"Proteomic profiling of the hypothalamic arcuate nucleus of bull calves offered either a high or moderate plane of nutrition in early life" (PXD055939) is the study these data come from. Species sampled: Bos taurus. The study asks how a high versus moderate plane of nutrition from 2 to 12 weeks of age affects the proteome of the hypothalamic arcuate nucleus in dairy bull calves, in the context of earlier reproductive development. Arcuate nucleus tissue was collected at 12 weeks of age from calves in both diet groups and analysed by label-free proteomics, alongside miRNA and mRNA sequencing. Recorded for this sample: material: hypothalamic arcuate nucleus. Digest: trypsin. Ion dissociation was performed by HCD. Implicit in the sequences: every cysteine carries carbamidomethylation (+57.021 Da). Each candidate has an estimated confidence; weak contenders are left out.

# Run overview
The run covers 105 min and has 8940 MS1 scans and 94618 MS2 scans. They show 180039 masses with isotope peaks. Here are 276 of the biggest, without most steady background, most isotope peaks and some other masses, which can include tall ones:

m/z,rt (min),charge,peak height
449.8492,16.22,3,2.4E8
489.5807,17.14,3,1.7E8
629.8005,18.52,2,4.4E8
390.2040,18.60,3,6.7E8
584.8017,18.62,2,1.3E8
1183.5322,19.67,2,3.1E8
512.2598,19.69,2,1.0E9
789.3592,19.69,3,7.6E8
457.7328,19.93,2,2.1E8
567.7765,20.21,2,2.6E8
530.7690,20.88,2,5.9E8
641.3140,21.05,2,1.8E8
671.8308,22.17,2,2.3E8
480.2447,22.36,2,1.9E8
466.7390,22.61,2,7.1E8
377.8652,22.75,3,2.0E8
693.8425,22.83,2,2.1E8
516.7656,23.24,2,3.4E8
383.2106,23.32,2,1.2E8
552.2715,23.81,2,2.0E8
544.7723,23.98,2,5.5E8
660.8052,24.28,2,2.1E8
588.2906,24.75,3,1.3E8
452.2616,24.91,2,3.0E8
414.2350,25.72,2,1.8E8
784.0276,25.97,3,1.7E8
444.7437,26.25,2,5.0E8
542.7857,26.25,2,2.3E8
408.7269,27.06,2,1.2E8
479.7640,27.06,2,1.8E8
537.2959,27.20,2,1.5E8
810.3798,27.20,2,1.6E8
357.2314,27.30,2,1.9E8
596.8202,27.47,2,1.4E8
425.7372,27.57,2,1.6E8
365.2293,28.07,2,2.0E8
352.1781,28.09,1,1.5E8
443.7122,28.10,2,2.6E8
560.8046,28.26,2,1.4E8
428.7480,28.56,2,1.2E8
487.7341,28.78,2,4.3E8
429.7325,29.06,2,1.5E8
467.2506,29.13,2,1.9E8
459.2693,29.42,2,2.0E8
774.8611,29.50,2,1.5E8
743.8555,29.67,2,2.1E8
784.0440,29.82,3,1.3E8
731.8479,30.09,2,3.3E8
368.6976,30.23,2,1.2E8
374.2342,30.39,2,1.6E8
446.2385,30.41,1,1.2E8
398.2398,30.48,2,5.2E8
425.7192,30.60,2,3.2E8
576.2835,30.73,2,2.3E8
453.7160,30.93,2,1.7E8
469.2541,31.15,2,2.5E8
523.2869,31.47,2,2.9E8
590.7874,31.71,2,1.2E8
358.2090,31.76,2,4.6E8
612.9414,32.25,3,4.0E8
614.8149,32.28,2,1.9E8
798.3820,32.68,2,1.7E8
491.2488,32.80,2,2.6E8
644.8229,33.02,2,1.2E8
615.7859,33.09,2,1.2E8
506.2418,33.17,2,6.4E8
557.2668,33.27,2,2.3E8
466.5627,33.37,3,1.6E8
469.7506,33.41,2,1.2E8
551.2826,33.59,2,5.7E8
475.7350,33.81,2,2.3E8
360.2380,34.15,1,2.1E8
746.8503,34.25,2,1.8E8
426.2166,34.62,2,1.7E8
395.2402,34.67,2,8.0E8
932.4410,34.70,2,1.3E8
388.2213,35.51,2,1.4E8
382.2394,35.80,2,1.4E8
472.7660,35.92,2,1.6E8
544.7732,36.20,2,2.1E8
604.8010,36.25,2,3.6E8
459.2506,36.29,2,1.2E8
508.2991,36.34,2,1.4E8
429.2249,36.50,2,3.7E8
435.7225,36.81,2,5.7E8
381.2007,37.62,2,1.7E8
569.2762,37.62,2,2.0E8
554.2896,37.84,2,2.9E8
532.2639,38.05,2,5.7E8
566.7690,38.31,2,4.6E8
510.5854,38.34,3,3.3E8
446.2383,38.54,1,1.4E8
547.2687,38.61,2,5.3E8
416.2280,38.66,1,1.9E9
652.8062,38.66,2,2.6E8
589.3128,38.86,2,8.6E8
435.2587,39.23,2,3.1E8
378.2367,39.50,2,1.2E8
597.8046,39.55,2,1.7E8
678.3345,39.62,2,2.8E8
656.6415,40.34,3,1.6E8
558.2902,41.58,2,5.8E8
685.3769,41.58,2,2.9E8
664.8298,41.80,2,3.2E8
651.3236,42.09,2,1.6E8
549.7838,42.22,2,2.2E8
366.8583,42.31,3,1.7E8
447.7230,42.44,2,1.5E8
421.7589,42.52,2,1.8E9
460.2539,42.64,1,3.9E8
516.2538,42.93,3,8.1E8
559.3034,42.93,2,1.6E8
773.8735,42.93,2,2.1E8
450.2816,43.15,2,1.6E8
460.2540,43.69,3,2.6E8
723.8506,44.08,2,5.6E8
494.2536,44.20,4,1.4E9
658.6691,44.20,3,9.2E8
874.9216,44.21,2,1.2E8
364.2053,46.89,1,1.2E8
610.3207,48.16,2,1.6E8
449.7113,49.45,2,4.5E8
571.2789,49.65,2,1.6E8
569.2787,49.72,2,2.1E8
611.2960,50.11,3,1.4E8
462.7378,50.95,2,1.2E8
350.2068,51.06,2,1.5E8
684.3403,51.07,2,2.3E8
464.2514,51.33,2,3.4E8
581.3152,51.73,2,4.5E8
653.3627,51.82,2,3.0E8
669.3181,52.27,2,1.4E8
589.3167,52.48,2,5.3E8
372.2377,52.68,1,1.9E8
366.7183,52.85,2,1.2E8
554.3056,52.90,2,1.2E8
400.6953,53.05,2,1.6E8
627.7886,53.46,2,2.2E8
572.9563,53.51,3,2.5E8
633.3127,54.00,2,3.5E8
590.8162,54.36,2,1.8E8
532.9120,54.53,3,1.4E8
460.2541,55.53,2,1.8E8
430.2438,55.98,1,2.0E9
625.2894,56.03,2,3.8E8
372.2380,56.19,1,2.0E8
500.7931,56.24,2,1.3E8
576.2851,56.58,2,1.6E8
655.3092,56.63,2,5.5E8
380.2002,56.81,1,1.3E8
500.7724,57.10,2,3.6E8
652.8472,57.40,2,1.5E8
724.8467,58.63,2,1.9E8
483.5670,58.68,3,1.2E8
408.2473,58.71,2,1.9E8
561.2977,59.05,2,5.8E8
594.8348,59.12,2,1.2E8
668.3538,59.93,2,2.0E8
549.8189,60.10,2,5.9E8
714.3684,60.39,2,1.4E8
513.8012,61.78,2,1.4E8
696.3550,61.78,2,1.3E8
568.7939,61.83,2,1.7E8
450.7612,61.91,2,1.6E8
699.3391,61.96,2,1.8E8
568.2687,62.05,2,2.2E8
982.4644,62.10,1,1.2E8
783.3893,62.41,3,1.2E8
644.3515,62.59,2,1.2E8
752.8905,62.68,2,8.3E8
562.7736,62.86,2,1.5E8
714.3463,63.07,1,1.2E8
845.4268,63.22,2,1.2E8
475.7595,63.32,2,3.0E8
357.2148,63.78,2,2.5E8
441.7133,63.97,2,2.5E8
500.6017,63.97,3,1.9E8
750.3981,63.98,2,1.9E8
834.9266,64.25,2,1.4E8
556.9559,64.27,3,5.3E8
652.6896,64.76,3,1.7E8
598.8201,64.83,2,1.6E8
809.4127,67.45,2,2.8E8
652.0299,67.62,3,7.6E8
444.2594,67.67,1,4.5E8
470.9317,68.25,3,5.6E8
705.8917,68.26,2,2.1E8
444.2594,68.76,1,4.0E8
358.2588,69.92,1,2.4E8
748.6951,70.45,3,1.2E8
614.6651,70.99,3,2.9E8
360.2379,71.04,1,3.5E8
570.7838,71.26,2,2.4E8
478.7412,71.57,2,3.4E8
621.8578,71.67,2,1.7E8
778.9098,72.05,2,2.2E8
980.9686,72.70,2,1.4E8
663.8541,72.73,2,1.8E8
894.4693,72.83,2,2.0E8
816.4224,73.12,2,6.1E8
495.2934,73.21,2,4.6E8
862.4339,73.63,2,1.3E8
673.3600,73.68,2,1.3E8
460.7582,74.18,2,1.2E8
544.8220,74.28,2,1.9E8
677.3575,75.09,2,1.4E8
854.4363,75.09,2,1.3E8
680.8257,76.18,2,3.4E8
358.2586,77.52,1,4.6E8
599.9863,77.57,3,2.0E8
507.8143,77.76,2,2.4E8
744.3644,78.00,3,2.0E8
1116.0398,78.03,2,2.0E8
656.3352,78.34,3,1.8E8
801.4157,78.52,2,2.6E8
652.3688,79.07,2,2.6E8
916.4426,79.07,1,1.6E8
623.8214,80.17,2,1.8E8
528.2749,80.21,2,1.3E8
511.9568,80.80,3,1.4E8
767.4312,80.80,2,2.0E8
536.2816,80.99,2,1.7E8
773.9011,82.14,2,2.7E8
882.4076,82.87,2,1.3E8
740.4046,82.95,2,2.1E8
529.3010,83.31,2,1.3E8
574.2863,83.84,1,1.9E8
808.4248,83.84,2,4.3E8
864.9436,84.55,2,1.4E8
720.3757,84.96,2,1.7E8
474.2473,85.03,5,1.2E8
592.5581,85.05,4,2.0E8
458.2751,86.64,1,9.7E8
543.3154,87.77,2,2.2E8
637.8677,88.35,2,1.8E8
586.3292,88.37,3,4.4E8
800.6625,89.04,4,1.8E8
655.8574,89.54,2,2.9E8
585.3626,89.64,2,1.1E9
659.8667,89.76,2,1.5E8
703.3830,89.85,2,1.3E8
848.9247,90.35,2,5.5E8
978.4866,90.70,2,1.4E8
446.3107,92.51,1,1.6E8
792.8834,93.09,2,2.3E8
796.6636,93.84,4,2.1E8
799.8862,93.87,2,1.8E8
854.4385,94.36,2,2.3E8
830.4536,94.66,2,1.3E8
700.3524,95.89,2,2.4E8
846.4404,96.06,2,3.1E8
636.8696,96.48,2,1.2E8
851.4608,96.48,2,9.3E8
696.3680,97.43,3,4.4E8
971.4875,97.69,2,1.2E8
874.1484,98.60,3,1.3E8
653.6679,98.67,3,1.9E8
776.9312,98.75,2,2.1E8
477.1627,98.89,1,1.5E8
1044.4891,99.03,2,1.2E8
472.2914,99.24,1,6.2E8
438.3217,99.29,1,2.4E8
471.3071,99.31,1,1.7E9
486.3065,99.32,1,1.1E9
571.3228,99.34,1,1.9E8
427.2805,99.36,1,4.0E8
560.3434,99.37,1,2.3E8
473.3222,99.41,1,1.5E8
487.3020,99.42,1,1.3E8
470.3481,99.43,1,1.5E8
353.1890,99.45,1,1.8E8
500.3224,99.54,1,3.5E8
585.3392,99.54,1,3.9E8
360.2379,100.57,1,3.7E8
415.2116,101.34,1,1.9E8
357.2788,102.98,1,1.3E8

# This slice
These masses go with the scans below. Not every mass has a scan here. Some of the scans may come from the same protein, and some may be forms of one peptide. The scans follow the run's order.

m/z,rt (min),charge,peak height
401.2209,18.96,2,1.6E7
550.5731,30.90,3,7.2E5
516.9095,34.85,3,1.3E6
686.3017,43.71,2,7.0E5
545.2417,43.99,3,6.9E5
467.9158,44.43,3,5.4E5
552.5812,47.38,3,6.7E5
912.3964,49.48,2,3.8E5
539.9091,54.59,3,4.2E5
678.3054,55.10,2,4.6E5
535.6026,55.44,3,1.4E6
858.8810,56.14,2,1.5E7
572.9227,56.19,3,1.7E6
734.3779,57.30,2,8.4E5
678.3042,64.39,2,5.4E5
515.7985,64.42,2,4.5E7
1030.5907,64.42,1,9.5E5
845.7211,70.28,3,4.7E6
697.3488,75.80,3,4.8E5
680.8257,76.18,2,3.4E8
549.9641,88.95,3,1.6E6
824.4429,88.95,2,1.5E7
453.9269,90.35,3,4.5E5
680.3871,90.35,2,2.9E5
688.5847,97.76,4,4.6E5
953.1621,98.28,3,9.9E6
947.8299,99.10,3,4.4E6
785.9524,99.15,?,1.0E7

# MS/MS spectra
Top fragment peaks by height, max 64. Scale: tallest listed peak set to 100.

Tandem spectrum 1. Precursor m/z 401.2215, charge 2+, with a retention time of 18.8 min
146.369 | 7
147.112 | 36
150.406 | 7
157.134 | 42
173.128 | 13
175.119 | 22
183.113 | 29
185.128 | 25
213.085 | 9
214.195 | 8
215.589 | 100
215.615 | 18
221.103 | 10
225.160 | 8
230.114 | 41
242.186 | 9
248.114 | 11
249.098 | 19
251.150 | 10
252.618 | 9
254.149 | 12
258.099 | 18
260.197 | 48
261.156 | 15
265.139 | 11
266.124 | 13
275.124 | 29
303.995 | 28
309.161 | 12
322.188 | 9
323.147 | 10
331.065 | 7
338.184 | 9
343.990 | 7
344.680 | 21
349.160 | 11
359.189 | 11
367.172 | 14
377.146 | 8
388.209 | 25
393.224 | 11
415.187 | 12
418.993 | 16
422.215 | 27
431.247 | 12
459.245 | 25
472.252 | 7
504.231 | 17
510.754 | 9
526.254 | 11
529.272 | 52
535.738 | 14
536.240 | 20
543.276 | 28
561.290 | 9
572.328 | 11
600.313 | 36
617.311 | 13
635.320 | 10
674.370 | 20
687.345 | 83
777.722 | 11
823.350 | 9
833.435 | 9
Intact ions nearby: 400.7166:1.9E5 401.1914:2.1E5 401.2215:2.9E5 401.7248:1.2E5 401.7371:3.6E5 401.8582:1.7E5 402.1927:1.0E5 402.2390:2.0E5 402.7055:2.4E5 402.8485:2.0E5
Explained peaks:
- b3, 230.114
- y3, 459.245
- y1, 175.119
- y4, 572.328
- y2, 322.188
First choice: ATGLHFR
Chance of being right: 40%
Lower-ranked matches: ISAPQER selected as M+1 (25%)
Protein: Ras GTPase-activating-like protein IQGAP1 (IQGAP1, A0A3Q1MIB0), if the peptide is right

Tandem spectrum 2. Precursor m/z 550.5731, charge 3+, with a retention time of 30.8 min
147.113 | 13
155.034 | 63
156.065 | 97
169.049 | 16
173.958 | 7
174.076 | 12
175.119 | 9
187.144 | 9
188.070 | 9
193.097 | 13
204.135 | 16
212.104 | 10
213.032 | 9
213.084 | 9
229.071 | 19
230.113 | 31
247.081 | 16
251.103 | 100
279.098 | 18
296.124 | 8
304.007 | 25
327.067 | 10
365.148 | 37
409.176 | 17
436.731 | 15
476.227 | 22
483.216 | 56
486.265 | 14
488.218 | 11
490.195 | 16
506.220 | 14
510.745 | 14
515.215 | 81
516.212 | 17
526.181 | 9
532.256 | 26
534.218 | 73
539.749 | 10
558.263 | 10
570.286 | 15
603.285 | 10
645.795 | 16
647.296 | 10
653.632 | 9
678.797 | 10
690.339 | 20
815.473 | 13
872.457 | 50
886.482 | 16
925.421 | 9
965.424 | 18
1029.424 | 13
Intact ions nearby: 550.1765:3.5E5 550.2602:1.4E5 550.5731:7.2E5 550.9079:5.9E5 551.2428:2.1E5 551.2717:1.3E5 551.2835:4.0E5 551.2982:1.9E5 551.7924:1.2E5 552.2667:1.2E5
Explained peaks:
- a2, 251.103
- y9++, 515.215
- y9-CH4SO++, 483.216
- y4, 476.227
- y9-CH4SO, 965.424
- b2, 279.098
- y7++, 409.176
- b4-H2O, 490.195
- y9, 1029.424
- y1, 175.119
First choice: DYQTLPDGHM(ox)PGM(ox)R
Chance of being right: 90%
Protein: Actin binding LIM protein 1 (ABLIM1, A0A3Q1MQ81)

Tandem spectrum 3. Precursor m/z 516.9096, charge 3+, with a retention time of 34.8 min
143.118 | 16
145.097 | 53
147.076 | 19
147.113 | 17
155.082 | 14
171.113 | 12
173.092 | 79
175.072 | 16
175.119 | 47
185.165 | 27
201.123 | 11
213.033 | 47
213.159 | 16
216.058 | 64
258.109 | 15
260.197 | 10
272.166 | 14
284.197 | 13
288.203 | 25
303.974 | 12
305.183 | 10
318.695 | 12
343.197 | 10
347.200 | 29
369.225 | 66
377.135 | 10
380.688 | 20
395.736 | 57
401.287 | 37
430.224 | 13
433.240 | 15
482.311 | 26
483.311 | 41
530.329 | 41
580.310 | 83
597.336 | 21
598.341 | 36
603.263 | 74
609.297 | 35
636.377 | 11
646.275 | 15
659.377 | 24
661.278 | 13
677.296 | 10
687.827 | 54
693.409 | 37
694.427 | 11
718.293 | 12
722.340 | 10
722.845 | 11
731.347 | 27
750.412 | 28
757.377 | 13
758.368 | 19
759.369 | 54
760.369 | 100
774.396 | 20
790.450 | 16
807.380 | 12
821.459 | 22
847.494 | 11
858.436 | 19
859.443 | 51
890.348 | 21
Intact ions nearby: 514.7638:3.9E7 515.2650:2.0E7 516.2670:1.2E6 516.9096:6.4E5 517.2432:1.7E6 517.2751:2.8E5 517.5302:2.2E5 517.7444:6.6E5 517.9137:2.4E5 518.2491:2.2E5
Explained peaks:
- y11++, 687.827
- y1, 175.119
- y4, 530.329
- y3, 401.287
- y12++, 731.347
- y2, 288.203
- y5, 659.377
- b8, 890.348
- y6, 774.396
- a2, 147.076
- b2, 175.072
- b6, 646.275
- y6-NH3, 757.377
- y12-H2O++ isotope, 722.845
- y12-H2O++, 722.340
First choice: SSGREEEDEELLR
Chance of being right: 99%
Protein: Actin binding LIM protein 1 (ABLIM1, A0A3Q1MQ81)

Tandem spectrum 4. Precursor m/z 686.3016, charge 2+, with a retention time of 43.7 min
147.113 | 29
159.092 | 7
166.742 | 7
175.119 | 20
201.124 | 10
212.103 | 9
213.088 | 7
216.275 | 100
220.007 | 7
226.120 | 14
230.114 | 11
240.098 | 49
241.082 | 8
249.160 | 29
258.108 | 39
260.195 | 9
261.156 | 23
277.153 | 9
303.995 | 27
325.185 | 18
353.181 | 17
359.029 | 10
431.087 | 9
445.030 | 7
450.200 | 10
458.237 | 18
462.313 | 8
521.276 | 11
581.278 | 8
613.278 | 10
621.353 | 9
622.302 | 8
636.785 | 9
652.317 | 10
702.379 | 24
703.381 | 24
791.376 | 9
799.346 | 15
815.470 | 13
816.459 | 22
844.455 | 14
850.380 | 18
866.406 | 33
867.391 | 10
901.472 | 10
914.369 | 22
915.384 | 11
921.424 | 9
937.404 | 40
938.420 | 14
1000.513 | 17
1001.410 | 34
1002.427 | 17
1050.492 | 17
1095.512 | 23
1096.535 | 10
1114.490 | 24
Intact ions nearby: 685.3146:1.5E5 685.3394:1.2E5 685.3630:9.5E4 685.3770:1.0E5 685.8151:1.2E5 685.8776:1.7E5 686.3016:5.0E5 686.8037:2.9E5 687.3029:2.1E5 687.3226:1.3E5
Explained peaks:
- b2-H2O, 240.098
- b2, 258.108
- y8, 1001.410
- y1, 147.113
- y9, 1114.490
- y2, 261.156
- y7-CH4SO, 850.380
- y9-CH4SO, 1050.492
- b3-H2O, 353.181
- y6, 799.346
- a2, 230.114
- y4, 521.276
- y5, 652.317
- b2-NH3, 241.082
First choice: EQLSDM(ox)MM(ox)LNK
Chance of being right: 90%
Lower-ranked matches: EQLSDMM(ox)M(ox)LNK (5%)
Protein: Ras GTPase-activating-like protein IQGAP1 (IQGAP1, A0A3Q1MIB0)

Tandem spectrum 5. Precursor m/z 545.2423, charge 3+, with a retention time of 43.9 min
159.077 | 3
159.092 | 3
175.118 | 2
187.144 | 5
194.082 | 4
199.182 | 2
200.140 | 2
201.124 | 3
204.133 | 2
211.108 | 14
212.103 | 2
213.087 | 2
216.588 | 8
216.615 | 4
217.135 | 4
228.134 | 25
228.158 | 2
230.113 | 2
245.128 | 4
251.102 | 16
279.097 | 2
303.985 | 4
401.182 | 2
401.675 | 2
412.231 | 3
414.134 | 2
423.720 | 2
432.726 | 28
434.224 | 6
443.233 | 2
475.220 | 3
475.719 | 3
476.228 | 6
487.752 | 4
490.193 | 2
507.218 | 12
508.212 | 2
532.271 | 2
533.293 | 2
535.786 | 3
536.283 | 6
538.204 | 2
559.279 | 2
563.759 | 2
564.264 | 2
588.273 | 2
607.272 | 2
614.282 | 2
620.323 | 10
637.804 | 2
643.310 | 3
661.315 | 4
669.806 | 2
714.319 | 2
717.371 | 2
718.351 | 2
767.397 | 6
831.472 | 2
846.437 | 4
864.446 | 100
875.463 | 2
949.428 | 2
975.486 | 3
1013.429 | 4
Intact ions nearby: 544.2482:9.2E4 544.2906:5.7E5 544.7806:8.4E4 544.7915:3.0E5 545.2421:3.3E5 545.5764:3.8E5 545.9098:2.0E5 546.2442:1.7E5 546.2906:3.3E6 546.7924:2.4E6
Relative to scan 2, this peptide measures about 15.99 Da lighter. Shared peaks include scan 2's b2, y1 and y4. Shifted by that mass, divided by the ion's charge: scan 2's y7++ to 401.182, y9 to 1013.429, y9++ to 507.218.
Explained peaks:
- a2, 251.102
- y9++, 507.218
- y4, 476.228
- y9, 1013.429
- y4-CH4SO, 412.231
- y9-CH4SO++ isotope, 475.719
- y9-CH4SO++, 475.220
- y5, 607.272
- b2, 279.097
- y12-NH3++, 669.806
- y1, 175.118
- y11++, 614.282
- b6, 718.351
- y10++, 563.759
- y9-CH4SO, 949.428
- y7++, 401.182
- b4-H2O, 490.193
First choice: DYQTLPDGHMPGM(ox)R
Chance of being right: 95%
Protein: Actin binding LIM protein 1 (ABLIM1, A0A3Q1MQ81)

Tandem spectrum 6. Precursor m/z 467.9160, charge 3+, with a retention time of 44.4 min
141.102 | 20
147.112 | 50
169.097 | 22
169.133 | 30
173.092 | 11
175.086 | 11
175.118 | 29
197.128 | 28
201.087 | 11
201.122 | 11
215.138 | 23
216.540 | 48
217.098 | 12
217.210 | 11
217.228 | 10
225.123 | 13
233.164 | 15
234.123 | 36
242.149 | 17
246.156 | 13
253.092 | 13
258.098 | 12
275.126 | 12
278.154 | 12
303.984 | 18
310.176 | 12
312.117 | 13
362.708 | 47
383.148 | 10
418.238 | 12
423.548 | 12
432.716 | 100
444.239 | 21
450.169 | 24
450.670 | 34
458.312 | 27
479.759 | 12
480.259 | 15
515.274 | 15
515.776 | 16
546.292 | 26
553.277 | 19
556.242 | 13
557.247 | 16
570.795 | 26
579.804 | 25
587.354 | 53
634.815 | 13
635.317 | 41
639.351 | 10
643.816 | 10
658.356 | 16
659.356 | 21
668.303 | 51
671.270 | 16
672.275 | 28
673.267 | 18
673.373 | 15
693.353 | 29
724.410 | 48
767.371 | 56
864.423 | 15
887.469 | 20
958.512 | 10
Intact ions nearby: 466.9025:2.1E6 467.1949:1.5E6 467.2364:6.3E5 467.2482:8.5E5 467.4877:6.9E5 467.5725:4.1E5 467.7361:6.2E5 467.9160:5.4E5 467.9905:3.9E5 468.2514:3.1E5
Explained peaks:
- y5, 587.354
- y6, 724.410
- y6++, 362.708
- y11-NH3++, 635.317
- y1, 175.118
- y4, 458.312
- y10-H2O++, 570.795
- y10++, 579.804
- y7++, 444.239
- y7, 887.469
- b2, 242.149
- y9++ isotope, 515.776
- y9++, 515.274
- y8++ isotope, 480.259
- y11-H2O++, 634.815
- y2, 246.156
- b2-NH3, 225.123
- y8++, 479.759
- y8, 958.512
- y11++, 643.816
First choice: LQEAAYHELVAR selected as M+2
Chance of being right: 99%
Protein: Rho GTPase-activating protein 36 (ARHGAP36, A7MB27)

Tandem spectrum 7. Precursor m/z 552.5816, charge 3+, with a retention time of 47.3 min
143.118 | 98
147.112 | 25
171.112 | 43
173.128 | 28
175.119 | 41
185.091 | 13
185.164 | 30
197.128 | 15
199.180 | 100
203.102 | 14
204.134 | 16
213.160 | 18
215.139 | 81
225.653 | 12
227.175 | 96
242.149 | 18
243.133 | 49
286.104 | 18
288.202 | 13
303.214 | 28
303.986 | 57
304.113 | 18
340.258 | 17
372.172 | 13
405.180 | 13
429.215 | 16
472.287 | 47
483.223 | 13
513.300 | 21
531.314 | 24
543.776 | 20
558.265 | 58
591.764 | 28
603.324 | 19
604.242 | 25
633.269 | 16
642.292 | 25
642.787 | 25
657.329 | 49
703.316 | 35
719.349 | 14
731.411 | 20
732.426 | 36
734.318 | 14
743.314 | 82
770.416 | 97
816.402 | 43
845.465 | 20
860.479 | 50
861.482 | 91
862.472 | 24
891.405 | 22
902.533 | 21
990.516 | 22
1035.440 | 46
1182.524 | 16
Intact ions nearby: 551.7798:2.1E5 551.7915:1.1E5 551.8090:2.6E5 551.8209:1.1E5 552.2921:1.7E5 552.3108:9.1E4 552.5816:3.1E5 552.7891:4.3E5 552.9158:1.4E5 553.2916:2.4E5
Explained peaks:
- a2, 143.118
- y13++, 743.314
- y9, 1035.440
- b2, 171.112
- y2, 303.214
- y10++, 591.764
- y1, 147.112
- y11++ isotope, 642.787
- y11++, 642.292
- y7, 891.405
- SDT-H2O internal, 286.104
- SDT internal, 304.113
- y11-H2O++, 633.269
- y10, 1182.524
- y13-H2O++, 734.318
- y5, 719.349
First choice: AVSDTFGSGDWDDRK
Chance of being right: 99%
Protein: PP1201 protein (TMBIM1, Q6QRN7)

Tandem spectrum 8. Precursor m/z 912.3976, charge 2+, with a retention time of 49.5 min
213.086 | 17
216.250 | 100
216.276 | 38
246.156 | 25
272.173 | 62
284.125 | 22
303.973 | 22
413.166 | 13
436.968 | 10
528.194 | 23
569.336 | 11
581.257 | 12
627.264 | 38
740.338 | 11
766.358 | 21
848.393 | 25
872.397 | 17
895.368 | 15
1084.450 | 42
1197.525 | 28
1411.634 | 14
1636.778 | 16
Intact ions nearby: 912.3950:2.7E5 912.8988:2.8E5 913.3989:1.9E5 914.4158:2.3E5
Explained peaks:
- y9, 1084.450
- b6, 627.264
- y10, 1197.525
- y2, 246.156
- b5, 528.194
- b3, 284.125
- b2, 213.086
- y12, 1411.634
- b4, 413.166
- y5, 581.257
- b7, 740.338
First choice: DPAEDVINTQCGYDAR
Chance of being right: 99%
Protein: Tetraspanin-5 (TSPAN5, Q17QJ5)

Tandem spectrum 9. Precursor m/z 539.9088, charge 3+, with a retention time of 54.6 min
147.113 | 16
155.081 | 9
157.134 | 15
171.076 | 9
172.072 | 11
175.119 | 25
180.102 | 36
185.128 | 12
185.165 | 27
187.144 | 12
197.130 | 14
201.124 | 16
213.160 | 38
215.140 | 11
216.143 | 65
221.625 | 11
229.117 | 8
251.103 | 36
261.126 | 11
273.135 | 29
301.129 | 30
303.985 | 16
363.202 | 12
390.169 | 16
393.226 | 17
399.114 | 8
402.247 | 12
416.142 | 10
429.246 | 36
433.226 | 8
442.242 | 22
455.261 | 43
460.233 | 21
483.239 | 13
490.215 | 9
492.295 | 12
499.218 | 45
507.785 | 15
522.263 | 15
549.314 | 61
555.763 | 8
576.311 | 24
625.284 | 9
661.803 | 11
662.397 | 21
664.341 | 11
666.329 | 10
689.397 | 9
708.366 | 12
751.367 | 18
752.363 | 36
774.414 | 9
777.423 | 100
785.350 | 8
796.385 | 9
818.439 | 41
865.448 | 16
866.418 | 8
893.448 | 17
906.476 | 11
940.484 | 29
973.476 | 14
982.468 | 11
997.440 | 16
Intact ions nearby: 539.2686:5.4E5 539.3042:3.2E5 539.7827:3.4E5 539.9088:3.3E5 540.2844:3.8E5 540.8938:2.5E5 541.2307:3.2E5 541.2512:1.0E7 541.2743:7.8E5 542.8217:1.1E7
Against scan 5, the neutral mass is about 16.00 Da lighter. Recurring here: that scan's y1. Moved by the same mass, divided by the ion's charge: that scan's y4 to 460.233, y9 to 997.440, y9++ to 499.218, y10++ to 555.763.
Explained peaks:
- y9++, 499.218
- a2, 251.103
- y1, 175.119
- y4, 460.233
- y9, 997.440
- y12-NH3++, 661.803
- y9-H2O++, 490.215
- y7, 785.350
- y10++, 555.763
First choice: DYQTLPDGHMPGMR
Chance of being right: 90%
Protein: Actin binding LIM protein 1 (ABLIM1, A0A3Q1MQ81)
Another precursor seems to contribute: NGEDLGVAFR (2+), giving b2 172.072, y3 393.226, b4 416.142, y4 492.295, y5 549.314, y6 662.397, y7 777.423

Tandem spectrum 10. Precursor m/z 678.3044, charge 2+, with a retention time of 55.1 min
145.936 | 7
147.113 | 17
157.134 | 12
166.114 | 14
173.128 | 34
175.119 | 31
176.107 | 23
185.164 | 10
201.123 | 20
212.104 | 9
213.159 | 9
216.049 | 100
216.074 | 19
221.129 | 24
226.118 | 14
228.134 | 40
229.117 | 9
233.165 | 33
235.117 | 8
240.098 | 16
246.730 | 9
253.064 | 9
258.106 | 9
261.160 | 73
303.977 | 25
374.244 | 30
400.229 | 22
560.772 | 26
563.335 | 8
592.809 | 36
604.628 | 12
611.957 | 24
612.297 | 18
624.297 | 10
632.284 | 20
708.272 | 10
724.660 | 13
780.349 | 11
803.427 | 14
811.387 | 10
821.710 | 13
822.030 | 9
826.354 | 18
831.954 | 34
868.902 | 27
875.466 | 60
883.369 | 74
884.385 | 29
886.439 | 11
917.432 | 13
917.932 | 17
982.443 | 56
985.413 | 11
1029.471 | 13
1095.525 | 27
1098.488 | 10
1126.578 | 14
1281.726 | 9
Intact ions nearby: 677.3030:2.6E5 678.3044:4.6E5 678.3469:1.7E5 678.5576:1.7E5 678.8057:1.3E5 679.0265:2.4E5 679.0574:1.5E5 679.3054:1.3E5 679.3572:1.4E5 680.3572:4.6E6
Explained peaks:
- y2, 261.160
- y3, 374.244
- y1, 147.113
- b2-H2O, 240.098
- y8, 985.413
- y9, 1098.488
- b2, 258.106
First choice: EQLSDM(ox)MMLNK
Chance of being right: 40%
Lower-ranked matches: EQLSDMM(ox)MLNK (35%); EQLSDMMM(ox)LNK (15%)
Protein: Ras GTPase-activating-like protein IQGAP1 (IQGAP1, A0A3Q1MIB0)

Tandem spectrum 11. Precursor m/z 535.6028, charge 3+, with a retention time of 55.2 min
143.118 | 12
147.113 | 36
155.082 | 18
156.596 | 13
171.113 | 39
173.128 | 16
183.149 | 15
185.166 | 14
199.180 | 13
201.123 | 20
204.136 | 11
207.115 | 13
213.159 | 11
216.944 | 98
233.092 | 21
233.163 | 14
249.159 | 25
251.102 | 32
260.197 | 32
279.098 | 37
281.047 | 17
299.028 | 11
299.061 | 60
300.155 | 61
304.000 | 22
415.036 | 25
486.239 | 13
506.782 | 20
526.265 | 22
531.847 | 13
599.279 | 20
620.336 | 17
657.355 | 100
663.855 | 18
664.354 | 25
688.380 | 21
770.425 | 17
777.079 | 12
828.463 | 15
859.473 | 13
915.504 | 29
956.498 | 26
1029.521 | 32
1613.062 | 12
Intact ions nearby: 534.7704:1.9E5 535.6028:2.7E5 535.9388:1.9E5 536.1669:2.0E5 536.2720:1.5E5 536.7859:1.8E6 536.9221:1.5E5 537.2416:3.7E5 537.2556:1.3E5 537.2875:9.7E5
Explained peaks:
- b2, 279.098
- y1, 147.113
- a2, 251.102
- y10, 1029.521
- y9, 915.504
- y13++ isotope, 664.354
- y13++, 663.855
- y12++, 620.336
- y8, 828.463
First choice: YDSPINSASHVLSSK
Chance of being right: 90%
Protein: Actin binding LIM protein 1 (ABLIM1, A0A3Q1MQ81)

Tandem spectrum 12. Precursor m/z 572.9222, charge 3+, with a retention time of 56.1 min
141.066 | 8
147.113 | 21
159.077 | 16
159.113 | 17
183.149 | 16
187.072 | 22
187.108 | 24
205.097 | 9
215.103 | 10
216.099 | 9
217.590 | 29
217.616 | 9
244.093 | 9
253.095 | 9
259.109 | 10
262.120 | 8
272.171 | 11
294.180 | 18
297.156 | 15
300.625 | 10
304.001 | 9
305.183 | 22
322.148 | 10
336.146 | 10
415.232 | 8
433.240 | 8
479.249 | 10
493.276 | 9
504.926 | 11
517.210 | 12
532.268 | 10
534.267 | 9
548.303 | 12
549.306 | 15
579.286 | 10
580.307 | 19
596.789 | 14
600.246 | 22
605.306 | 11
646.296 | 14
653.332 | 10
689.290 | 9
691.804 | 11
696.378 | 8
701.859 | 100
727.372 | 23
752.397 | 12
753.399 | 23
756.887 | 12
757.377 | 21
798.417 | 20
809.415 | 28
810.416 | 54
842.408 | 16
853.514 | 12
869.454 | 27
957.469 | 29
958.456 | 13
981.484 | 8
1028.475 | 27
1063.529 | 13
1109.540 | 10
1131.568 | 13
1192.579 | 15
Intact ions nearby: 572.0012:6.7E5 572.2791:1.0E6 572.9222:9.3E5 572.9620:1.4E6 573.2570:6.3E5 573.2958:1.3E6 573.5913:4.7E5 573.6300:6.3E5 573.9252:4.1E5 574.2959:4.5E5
Explained peaks:
- y9, 1028.475
- y6, 727.372
- y3, 305.183
- b6-H2O, 600.246
- y1, 147.113
- y5, 580.307
- y7, 842.408
- b5, 517.210
- b7, 689.290
- y4, 433.240
- y4-H2O, 415.232
First choice: PSQGM(ox)TAADDFFQGTK
Chance of being right: 85%
Lower-ranked matches: P(ox)SQGMTAADDFFQGTK (10%)
Protein: Dihydropyrimidinase-related protein 1 (CRMP1, A0AAA9TEG5)

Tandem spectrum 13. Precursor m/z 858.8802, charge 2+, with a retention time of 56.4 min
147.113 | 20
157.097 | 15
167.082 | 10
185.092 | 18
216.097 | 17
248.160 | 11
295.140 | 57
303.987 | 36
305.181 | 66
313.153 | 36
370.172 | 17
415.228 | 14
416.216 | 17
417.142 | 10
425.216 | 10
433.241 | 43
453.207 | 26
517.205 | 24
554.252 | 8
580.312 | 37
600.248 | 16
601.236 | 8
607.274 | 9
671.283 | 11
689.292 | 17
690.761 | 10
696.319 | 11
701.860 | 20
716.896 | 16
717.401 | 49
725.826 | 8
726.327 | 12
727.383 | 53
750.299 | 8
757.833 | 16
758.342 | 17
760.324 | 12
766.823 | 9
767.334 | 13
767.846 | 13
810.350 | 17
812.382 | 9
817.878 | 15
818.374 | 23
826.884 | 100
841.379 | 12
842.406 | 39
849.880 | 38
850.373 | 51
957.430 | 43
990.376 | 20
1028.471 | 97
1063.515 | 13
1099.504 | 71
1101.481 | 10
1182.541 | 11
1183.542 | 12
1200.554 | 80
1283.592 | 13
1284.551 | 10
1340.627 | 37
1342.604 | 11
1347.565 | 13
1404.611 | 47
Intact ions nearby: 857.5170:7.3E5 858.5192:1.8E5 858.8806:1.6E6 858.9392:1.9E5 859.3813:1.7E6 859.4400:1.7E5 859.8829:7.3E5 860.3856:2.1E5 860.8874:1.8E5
The same neutral mass as scan 12, at another charge and at about the same time. The peaks in common include scan 12's b7, y1, y3, y4, y5, y6, y7 and y9.
Explained peaks:
- prec-CH4SO++, 826.884
- y9, 1028.471
- y11, 1200.554
- y10, 1099.504
- y3, 305.181
- b3-H2O, 295.140
- y6, 727.383
- prec-NH3++, 850.373
- y13, 1404.611
- y4, 433.241
- y8, 957.430
- y7, 842.406
- prec-H2O++, 849.880
- y5, 580.312
- b3, 313.153
- b5-CH4SO, 453.207
- b5, 517.205
- b10, 990.376
- y1, 147.113
- b2, 185.092
- b7, 689.292
- SQ internal, 216.097
- y4-NH3, 416.216
- b4, 370.172
- y15++, 810.350
- b6-H2O, 600.248
- y14-H2O++, 757.833
- a2, 157.097
- y4-H2O, 415.228
- y12-CH4SO, 1283.592
- b8, 760.324
- y11-H2O isotope, 1183.542
- b7-H2O, 671.283
- y11-H2O, 1182.541
- y2, 248.160
- b2-H2O, 167.082
- b6-NH3, 601.236
First choice: PSQGM(ox)TAADDFFQGTK
Chance of being right: 99%
Protein: Dihydropyrimidinase-related protein 1 (CRMP1, A0AAA9TEG5)

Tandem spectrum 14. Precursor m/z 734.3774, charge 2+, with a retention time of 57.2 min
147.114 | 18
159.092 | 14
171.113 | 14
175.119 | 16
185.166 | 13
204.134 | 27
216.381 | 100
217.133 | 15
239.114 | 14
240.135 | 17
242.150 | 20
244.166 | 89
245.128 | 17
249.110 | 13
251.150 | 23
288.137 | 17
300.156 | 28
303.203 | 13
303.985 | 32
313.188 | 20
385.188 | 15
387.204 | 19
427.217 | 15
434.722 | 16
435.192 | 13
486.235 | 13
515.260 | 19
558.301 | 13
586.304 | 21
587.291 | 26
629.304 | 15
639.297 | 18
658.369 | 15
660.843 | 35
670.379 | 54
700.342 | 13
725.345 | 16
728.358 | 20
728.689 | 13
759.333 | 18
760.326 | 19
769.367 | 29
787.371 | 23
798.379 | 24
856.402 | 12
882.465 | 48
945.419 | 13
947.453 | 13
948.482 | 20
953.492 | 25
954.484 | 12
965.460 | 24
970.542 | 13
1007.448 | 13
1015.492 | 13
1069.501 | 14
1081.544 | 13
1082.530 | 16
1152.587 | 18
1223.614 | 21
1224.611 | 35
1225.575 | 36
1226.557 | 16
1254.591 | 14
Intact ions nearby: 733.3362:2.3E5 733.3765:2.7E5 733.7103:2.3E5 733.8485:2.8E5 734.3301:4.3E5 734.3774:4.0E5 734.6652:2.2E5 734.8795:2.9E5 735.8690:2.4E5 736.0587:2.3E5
Explained peaks:
- y2, 244.166
- y6, 670.379
- y8, 882.465
- b12, 1224.611
- y13++, 660.843
- y9, 953.492
- b8, 798.379
- y12, 1223.614
- b6, 586.304
- b5, 515.260
- b4, 387.204
- y11, 1152.587
- PDPSEI internal, 639.297
- y1, 147.114
- b2, 245.128
- PAA internal, 240.135
- a2, 217.133
- PSEI internal, 427.217
- y10, 1081.544
- a6, 558.301
First choice: FPAAQAPDPSEIPK
Chance of being right: 99%
Protein: Actin binding LIM protein 1 (ABLIM1, A0A3Q1MQ81)

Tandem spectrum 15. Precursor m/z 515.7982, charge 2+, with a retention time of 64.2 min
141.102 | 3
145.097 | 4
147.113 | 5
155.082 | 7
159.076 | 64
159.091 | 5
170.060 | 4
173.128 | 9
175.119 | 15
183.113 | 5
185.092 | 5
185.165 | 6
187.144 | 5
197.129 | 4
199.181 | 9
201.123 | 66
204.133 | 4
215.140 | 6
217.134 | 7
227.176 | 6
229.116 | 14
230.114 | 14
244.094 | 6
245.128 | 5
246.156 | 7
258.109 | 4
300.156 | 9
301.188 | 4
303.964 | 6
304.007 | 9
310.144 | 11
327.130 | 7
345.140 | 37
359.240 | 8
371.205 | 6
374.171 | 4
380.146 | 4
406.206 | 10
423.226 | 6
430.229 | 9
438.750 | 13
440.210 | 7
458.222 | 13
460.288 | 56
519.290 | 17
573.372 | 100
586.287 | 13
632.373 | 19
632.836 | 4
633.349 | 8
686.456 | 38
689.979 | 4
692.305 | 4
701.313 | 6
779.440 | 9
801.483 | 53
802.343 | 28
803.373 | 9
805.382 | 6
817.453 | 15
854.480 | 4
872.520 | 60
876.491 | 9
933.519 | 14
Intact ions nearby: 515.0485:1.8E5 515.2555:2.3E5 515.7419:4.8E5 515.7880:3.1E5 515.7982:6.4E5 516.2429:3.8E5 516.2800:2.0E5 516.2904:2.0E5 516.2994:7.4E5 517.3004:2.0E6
Explained peaks:
- y5, 573.372
- DI-CO internal, 201.123
- b2, 159.076
- y8, 872.520
- y4, 460.288
- y7, 801.483
- y6, 686.456
- b4, 345.140
- y1, 175.119
- b3, 230.114
- DI internal, 229.116
- b5, 458.222
- ADI internal, 300.156
- II-CO internal, 199.181
- a5, 430.229
- y3, 359.240
- y2, 246.156
- b5-H2O, 440.210
- b4-H2O, 327.130
- II internal, 227.176
- IT internal, 215.140
- IT-CO internal, 187.144
- IT-H2O internal, 197.129
- AAD internal, 258.109
First choice: SAADIITLAR
Chance of being right: 99%
Protein: Dihydropyrimidinase-related protein 1 (CRMP1, A0AAA9TEG5)

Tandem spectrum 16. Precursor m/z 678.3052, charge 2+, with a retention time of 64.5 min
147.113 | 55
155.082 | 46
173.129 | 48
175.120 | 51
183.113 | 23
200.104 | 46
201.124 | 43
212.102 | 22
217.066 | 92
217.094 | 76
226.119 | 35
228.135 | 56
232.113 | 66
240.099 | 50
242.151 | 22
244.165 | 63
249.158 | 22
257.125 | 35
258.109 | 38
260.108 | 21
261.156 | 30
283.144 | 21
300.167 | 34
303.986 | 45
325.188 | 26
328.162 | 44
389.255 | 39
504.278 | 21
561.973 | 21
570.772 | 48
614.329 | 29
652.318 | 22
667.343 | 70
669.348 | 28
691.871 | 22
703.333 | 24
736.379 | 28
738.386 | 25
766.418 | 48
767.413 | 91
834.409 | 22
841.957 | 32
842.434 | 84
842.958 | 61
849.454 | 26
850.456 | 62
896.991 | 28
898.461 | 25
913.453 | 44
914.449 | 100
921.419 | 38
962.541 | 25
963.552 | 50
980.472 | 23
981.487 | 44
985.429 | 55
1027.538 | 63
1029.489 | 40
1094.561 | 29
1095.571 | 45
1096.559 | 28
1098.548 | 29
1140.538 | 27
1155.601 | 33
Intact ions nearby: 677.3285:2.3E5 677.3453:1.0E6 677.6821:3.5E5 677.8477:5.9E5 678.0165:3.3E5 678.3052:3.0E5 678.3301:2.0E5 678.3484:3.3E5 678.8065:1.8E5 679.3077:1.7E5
Explained peaks:
- y1, 147.113
- b2-H2O, 240.099
- b2, 258.109
- y8-CH4SO, 921.419
- y2, 261.156
- y5, 652.318
First choice: EQLSDMMM(ox)LNK
Chance of being right: 50%
Lower-ranked matches: EQLSDMM(ox)MLNK (40%)
Protein: Ras GTPase-activating-like protein IQGAP1 (IQGAP1, A0A3Q1MIB0)
Another precursor seems to contribute: GAAGALM(ox)VYDITR (2+), giving y1 175.120, b3 200.104, b4 257.125, b5 328.162, y4 504.278, y5 667.343, y7 913.453

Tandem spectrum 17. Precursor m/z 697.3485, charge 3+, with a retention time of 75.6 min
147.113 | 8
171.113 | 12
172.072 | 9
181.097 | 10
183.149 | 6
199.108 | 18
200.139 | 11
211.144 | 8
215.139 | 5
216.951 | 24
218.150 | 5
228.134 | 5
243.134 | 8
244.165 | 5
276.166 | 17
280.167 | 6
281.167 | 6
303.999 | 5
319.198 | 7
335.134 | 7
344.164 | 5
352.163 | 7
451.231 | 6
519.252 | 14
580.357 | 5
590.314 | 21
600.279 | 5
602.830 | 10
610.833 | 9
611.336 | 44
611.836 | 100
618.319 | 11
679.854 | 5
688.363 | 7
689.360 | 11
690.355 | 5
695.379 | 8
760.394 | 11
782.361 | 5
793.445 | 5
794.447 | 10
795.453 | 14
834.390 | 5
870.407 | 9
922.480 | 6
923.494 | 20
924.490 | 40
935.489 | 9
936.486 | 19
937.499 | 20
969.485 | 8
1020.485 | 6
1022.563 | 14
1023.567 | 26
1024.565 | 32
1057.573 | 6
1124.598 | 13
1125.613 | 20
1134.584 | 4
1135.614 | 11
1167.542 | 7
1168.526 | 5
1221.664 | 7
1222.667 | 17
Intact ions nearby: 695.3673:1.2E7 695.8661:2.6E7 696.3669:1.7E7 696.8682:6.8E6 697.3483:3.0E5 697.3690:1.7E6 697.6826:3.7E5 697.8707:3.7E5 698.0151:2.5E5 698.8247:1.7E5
Explained peaks:
- y2, 276.166
- y5, 519.252
- y8, 760.394
- y6, 618.319
- y7, 689.360
- b2, 243.134
- y11, 1057.573
- b11-H2O++, 600.279
- a2, 215.139
First choice: IETDHWPGPPSLAAVGADTR
Chance of being right: 90%
Protein: Actin binding LIM protein 1 (ABLIM1, A0A3Q1MQ81)

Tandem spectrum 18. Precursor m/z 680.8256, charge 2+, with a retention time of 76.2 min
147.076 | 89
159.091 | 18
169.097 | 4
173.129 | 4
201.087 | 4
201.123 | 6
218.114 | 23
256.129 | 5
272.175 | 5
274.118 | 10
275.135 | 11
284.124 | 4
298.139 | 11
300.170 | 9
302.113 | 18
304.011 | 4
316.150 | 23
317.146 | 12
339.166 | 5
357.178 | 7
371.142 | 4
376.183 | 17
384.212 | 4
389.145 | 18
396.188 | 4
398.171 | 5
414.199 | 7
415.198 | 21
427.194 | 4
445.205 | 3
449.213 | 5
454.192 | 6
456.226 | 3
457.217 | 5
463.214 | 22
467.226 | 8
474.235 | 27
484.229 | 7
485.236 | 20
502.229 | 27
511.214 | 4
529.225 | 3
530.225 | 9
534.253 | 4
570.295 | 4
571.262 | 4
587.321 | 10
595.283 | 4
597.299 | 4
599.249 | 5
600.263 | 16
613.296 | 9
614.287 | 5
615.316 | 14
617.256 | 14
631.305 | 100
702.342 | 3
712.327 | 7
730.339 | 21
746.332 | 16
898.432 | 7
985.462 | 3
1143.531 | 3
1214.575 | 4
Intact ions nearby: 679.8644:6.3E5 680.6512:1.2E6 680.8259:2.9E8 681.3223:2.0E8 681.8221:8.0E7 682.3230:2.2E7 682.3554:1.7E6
Explained peaks:
- y1, 147.076
- y2, 218.114
- y2-NH3, 201.087
- b11, 1214.575
- b10, 1143.531
First choice: EQALEELVACAQ
Chance of being right: 50%
Protein: Ubiquitin associated protein 1 like (UBAP1L, A0A3Q1MN11), if the peptide is right

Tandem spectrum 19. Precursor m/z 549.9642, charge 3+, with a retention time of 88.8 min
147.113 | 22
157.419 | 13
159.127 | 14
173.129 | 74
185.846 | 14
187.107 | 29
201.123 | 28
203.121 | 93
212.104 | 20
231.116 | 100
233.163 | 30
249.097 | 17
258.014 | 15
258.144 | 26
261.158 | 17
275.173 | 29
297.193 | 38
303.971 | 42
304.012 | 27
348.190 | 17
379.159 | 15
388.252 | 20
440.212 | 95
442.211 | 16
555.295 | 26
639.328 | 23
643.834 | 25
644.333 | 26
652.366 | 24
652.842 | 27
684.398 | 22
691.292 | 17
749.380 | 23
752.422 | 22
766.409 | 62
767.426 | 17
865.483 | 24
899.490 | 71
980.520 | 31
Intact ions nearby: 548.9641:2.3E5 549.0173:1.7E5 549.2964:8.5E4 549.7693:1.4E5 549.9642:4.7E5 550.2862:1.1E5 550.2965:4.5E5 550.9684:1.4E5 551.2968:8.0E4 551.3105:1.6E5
Explained peaks:
- b2, 231.116
- PGGID internal, 440.212
- a2, 203.121
- y6, 766.409
- y8, 980.520
- y2, 275.173
- y12++, 652.842
- y12-NH3++, 644.333
- b6, 555.295
- y2-NH3, 258.144
- y12-H2O++, 643.834
- y5, 652.366
- y7, 865.483
- y6-NH3, 749.380
- y1, 147.113
- y3, 388.252
- PGG internal, 212.104
- NTY internal, 379.159
First choice: MVIPGGIDVNTYLQK
Chance of being right: 99%
Protein: Dihydropyrimidinase-related protein 1 (CRMP1, A0AAA9TEG5)

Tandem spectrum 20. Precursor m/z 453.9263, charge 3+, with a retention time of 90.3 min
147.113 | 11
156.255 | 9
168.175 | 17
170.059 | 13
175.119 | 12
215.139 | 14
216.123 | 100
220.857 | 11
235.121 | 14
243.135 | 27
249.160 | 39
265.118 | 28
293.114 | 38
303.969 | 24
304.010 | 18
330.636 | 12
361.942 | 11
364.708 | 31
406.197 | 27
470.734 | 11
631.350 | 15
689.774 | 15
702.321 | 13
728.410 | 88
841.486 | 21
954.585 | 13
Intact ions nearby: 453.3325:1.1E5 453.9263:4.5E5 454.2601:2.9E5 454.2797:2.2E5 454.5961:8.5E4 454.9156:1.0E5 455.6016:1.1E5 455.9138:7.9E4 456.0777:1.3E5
Explained peaks:
- y6, 728.410
- a2, 249.160
- y6++, 364.708
- b3, 406.197
- y7, 841.486
- y5, 631.350
- y8, 954.585
- y1, 147.113
First choice: IYELLPHISFK
Chance of being right: 98%
Protein: Eukaryotic translation initiation factor 4E family member 3 (EIF4E3, A0AAA9S9N7)

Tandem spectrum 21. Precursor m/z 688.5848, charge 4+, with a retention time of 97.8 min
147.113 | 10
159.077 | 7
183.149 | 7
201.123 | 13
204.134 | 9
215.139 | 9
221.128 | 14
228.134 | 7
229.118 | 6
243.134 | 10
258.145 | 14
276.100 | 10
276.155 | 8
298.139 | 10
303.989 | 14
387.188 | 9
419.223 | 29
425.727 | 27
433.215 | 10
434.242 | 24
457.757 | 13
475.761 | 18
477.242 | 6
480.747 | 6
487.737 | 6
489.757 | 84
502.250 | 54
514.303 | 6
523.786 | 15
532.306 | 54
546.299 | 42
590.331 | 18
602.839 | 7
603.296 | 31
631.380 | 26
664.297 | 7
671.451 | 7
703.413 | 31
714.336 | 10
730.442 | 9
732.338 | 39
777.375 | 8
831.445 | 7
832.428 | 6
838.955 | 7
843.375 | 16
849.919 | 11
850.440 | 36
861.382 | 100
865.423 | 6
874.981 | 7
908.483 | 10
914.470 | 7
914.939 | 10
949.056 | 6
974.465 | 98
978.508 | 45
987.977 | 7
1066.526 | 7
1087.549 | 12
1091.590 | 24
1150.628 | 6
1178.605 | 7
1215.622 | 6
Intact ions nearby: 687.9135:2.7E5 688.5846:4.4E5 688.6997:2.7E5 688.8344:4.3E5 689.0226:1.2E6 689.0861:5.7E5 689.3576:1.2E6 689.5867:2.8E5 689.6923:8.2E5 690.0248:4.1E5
Explained peaks:
- y5, 532.306
- y4, 419.223
- y6, 631.380
- b3, 258.145
- y16++, 849.919
- y1, 147.113
- b4, 387.188
- y2, 204.134
- y7, 730.442
- b7, 777.375
- b2, 159.077
- y12-NH3++, 602.839
- y18++, 987.977
- b6, 664.297
- y10++, 514.303
First choice: SAVEYNIFEGMECHGSPLVVISQGK
Chance of being right: 99%
Protein: Dihydropyrimidinase-related protein 1 (CRMP1, A0AAA9TEG5)

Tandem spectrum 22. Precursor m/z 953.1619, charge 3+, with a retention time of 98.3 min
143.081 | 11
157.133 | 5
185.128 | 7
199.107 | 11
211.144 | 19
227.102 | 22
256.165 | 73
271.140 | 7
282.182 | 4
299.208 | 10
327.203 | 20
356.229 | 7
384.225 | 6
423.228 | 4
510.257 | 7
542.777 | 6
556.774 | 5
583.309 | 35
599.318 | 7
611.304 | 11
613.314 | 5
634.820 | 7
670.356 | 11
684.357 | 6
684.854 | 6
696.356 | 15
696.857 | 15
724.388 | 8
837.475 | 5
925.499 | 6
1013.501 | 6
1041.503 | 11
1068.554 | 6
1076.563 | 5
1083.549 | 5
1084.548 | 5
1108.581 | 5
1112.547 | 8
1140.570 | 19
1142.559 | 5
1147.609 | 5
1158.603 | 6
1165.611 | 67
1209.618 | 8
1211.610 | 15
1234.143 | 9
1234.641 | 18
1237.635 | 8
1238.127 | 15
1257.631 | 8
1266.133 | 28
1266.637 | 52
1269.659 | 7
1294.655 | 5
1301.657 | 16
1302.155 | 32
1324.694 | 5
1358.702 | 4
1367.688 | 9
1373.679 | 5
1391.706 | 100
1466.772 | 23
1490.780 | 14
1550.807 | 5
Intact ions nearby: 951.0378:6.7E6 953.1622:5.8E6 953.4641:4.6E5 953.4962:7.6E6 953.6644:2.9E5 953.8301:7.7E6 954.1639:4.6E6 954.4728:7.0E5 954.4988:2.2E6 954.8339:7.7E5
Explained peaks:
- y13, 1391.706
- b3, 256.165
- y11, 1165.611
- y24++ isotope, 1266.637
- y11++, 583.309
- y25++ isotope, 1302.155
- y24++, 1266.133
- b15, 1466.772
- PE internal, 227.102
- b4, 327.203
- y24-CH4SO++ isotope, 1234.641
- y25++, 1301.657
- y23++ isotope, 1238.127
- y13++ isotope, 696.857
- y13++, 696.356
- y14, 1490.780
- b2, 143.081
- y5, 611.304
- PE-CO internal, 199.107
- a4, 299.208
- y24-CH4SO++, 1234.143
- b14, 1367.688
- y24-NH3++, 1257.631
- y6, 724.388
- y23++, 1237.635
- b13++, 634.820
- AL internal, 185.128
- a5, 356.229
- y4, 510.257
- y25-CH4SO++, 1269.659
- y21++, 1158.603
- b5, 384.225
- b14++ isotope, 684.854
- b14++, 684.357
- y10, 1068.554
- AL-CO internal, 157.133
- y11-H2O, 1147.609
- y7, 837.475
- y12, 1294.655
- y3, 423.228
First choice: AALAGGTTM(ox)IIDHVVPEPGSSLLTSFEK
Chance of being right: 99%
Protein: Dihydropyrimidinase-related protein 1 (CRMP1, A0AAA9TEG5)

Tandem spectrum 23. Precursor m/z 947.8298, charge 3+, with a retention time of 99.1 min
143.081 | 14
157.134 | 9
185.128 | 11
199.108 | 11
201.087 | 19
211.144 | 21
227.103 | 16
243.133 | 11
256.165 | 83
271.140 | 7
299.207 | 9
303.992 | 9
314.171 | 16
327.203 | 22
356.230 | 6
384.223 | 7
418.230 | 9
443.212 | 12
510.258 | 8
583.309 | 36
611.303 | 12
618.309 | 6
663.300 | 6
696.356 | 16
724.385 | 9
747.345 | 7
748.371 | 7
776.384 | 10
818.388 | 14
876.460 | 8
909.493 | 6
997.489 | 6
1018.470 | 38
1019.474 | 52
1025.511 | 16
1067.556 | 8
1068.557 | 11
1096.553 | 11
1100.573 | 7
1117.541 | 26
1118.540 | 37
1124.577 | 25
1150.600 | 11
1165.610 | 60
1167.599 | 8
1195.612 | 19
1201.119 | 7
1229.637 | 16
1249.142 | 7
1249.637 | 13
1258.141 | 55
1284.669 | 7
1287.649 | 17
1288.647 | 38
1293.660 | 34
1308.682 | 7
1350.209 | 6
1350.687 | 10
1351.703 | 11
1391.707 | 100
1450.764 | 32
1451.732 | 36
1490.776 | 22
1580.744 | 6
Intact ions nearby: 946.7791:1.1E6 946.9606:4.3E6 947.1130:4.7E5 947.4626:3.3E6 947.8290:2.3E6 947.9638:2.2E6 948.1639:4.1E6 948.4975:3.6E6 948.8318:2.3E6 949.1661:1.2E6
Against scan 22, the neutral mass is about 16.00 Da lighter. The peaks in common include scan 22's y5, y6, y10, y11, y11++, y13, y13++ and y14. Moved by the same mass, divided by the ion's charge: that scan's b14 to 1351.703, b15 to 1450.764, y21++ to 1150.600, y23++ to 1229.637, y24++ to 1258.141.
Explained peaks:
- y13, 1391.707
- b3, 256.165
- y11, 1165.610
- y24++, 1258.141
- y11++, 583.309
- y25++, 1293.660
- b15, 1450.764
- y14, 1490.776
- b4, 327.203
- PE internal, 227.103
- y23++, 1229.637
- y13++, 696.356
- b2, 143.081
- y24-NH3++, 1249.637
- y5, 611.303
- y10, 1068.557
- AL internal, 185.128
- b14, 1351.703
- PE-CO internal, 199.108
- y21++, 1150.600
- AL-CO internal, 157.134
- y6, 724.385
- a4, 299.207
- y4, 510.258
- y24-H2O++, 1249.142
- b5, 384.223
- y22++, 1201.119
- a5, 356.230
- y26++, 1350.209
First choice: AALAGGTTMIIDHVVPEPGSSLLTSFEK
Chance of being right: 90%
Protein: Dihydropyrimidinase-related protein 1 (CRMP1, A0AAA9TEG5)
Another precursor seems to contribute: AELEYGLVAEAEAEAAEK (2+), giving b2 201.087, b3 314.171, y4 418.230, b4 443.212, y6 618.309, b6 663.300, b7 776.384, y8 818.388, y10 1018.470, y11 1117.541, y13 1287.649

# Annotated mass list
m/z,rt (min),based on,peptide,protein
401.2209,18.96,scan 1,ATGLHFR (only a guess),"IQGAP1, if the peptide is right"
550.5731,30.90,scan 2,DYQTLPDGHM(ox)PGM(ox)R,ABLIM1
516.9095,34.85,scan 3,SSGREEEDEELLR,ABLIM1
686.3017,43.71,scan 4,EQLSDM(ox)MM(ox)LNK (site uncertain),IQGAP1
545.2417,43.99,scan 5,DYQTLPDGHMPGM(ox)R,ABLIM1
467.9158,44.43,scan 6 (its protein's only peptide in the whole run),LQEAAYHELVAR selected as M+2,ARHGAP36 (rests on one peptide)
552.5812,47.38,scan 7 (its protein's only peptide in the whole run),AVSDTFGSGDWDDRK,TMBIM1 (rests on one peptide)
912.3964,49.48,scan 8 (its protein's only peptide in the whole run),DPAEDVINTQCGYDAR,TSPAN5 (rests on one peptide)
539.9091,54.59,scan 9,DYQTLPDGHMPGMR,ABLIM1
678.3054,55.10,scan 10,EQLSDM(ox)MMLNK (site uncertain),IQGAP1
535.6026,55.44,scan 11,YDSPINSASHVLSSK,ABLIM1
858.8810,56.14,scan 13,PSQGM(ox)TAADDFFQGTK,CRMP1
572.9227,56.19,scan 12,PSQGM(ox)TAADDFFQGTK (site uncertain),CRMP1
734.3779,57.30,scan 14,FPAAQAPDPSEIPK,ABLIM1
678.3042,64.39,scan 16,EQLSDMMM(ox)LNK (site uncertain),IQGAP1
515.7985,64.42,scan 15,SAADIITLAR,CRMP1
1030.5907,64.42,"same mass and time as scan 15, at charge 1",SAADIITLAR,CRMP1
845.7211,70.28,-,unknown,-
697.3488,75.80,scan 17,IETDHWPGPPSLAAVGADTR,ABLIM1
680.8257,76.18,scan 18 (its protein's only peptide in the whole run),EQALEELVACAQ (uncertain),"UBAP1L, if the peptide is right (rests on one peptide)"
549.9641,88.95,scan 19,MVIPGGIDVNTYLQK,CRMP1
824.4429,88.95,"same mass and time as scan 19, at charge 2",MVIPGGIDVNTYLQK,CRMP1
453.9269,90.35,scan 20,IYELLPHISFK,EIF4E3
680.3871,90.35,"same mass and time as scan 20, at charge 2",IYELLPHISFK,EIF4E3
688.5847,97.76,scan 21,SAVEYNIFEGMECHGSPLVVISQGK,CRMP1
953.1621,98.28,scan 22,AALAGGTTM(ox)IIDHVVPEPGSSLLTSFEK,CRMP1
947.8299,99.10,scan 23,AALAGGTTMIIDHVVPEPGSSLLTSFEK,CRMP1
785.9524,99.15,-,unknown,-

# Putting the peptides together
- Scans 2, 3, 5, 9, 11, 14 and 17: 5 peptides of Actin binding LIM protein 1 (ABLIM1, A0A3Q1MQ81). These scans cover residues 605-638, 641-653, 695-709 and 744-757 of its 835 residues.
- Scans 12, 13, 15, 19, 21, 22 and 23: 5 peptides of Dihydropyrimidinase-related protein 1 (CRMP1, A0AAA9TEG5). These scans cover residues 178-236, 373-382 and 541-565 of its 686 residues.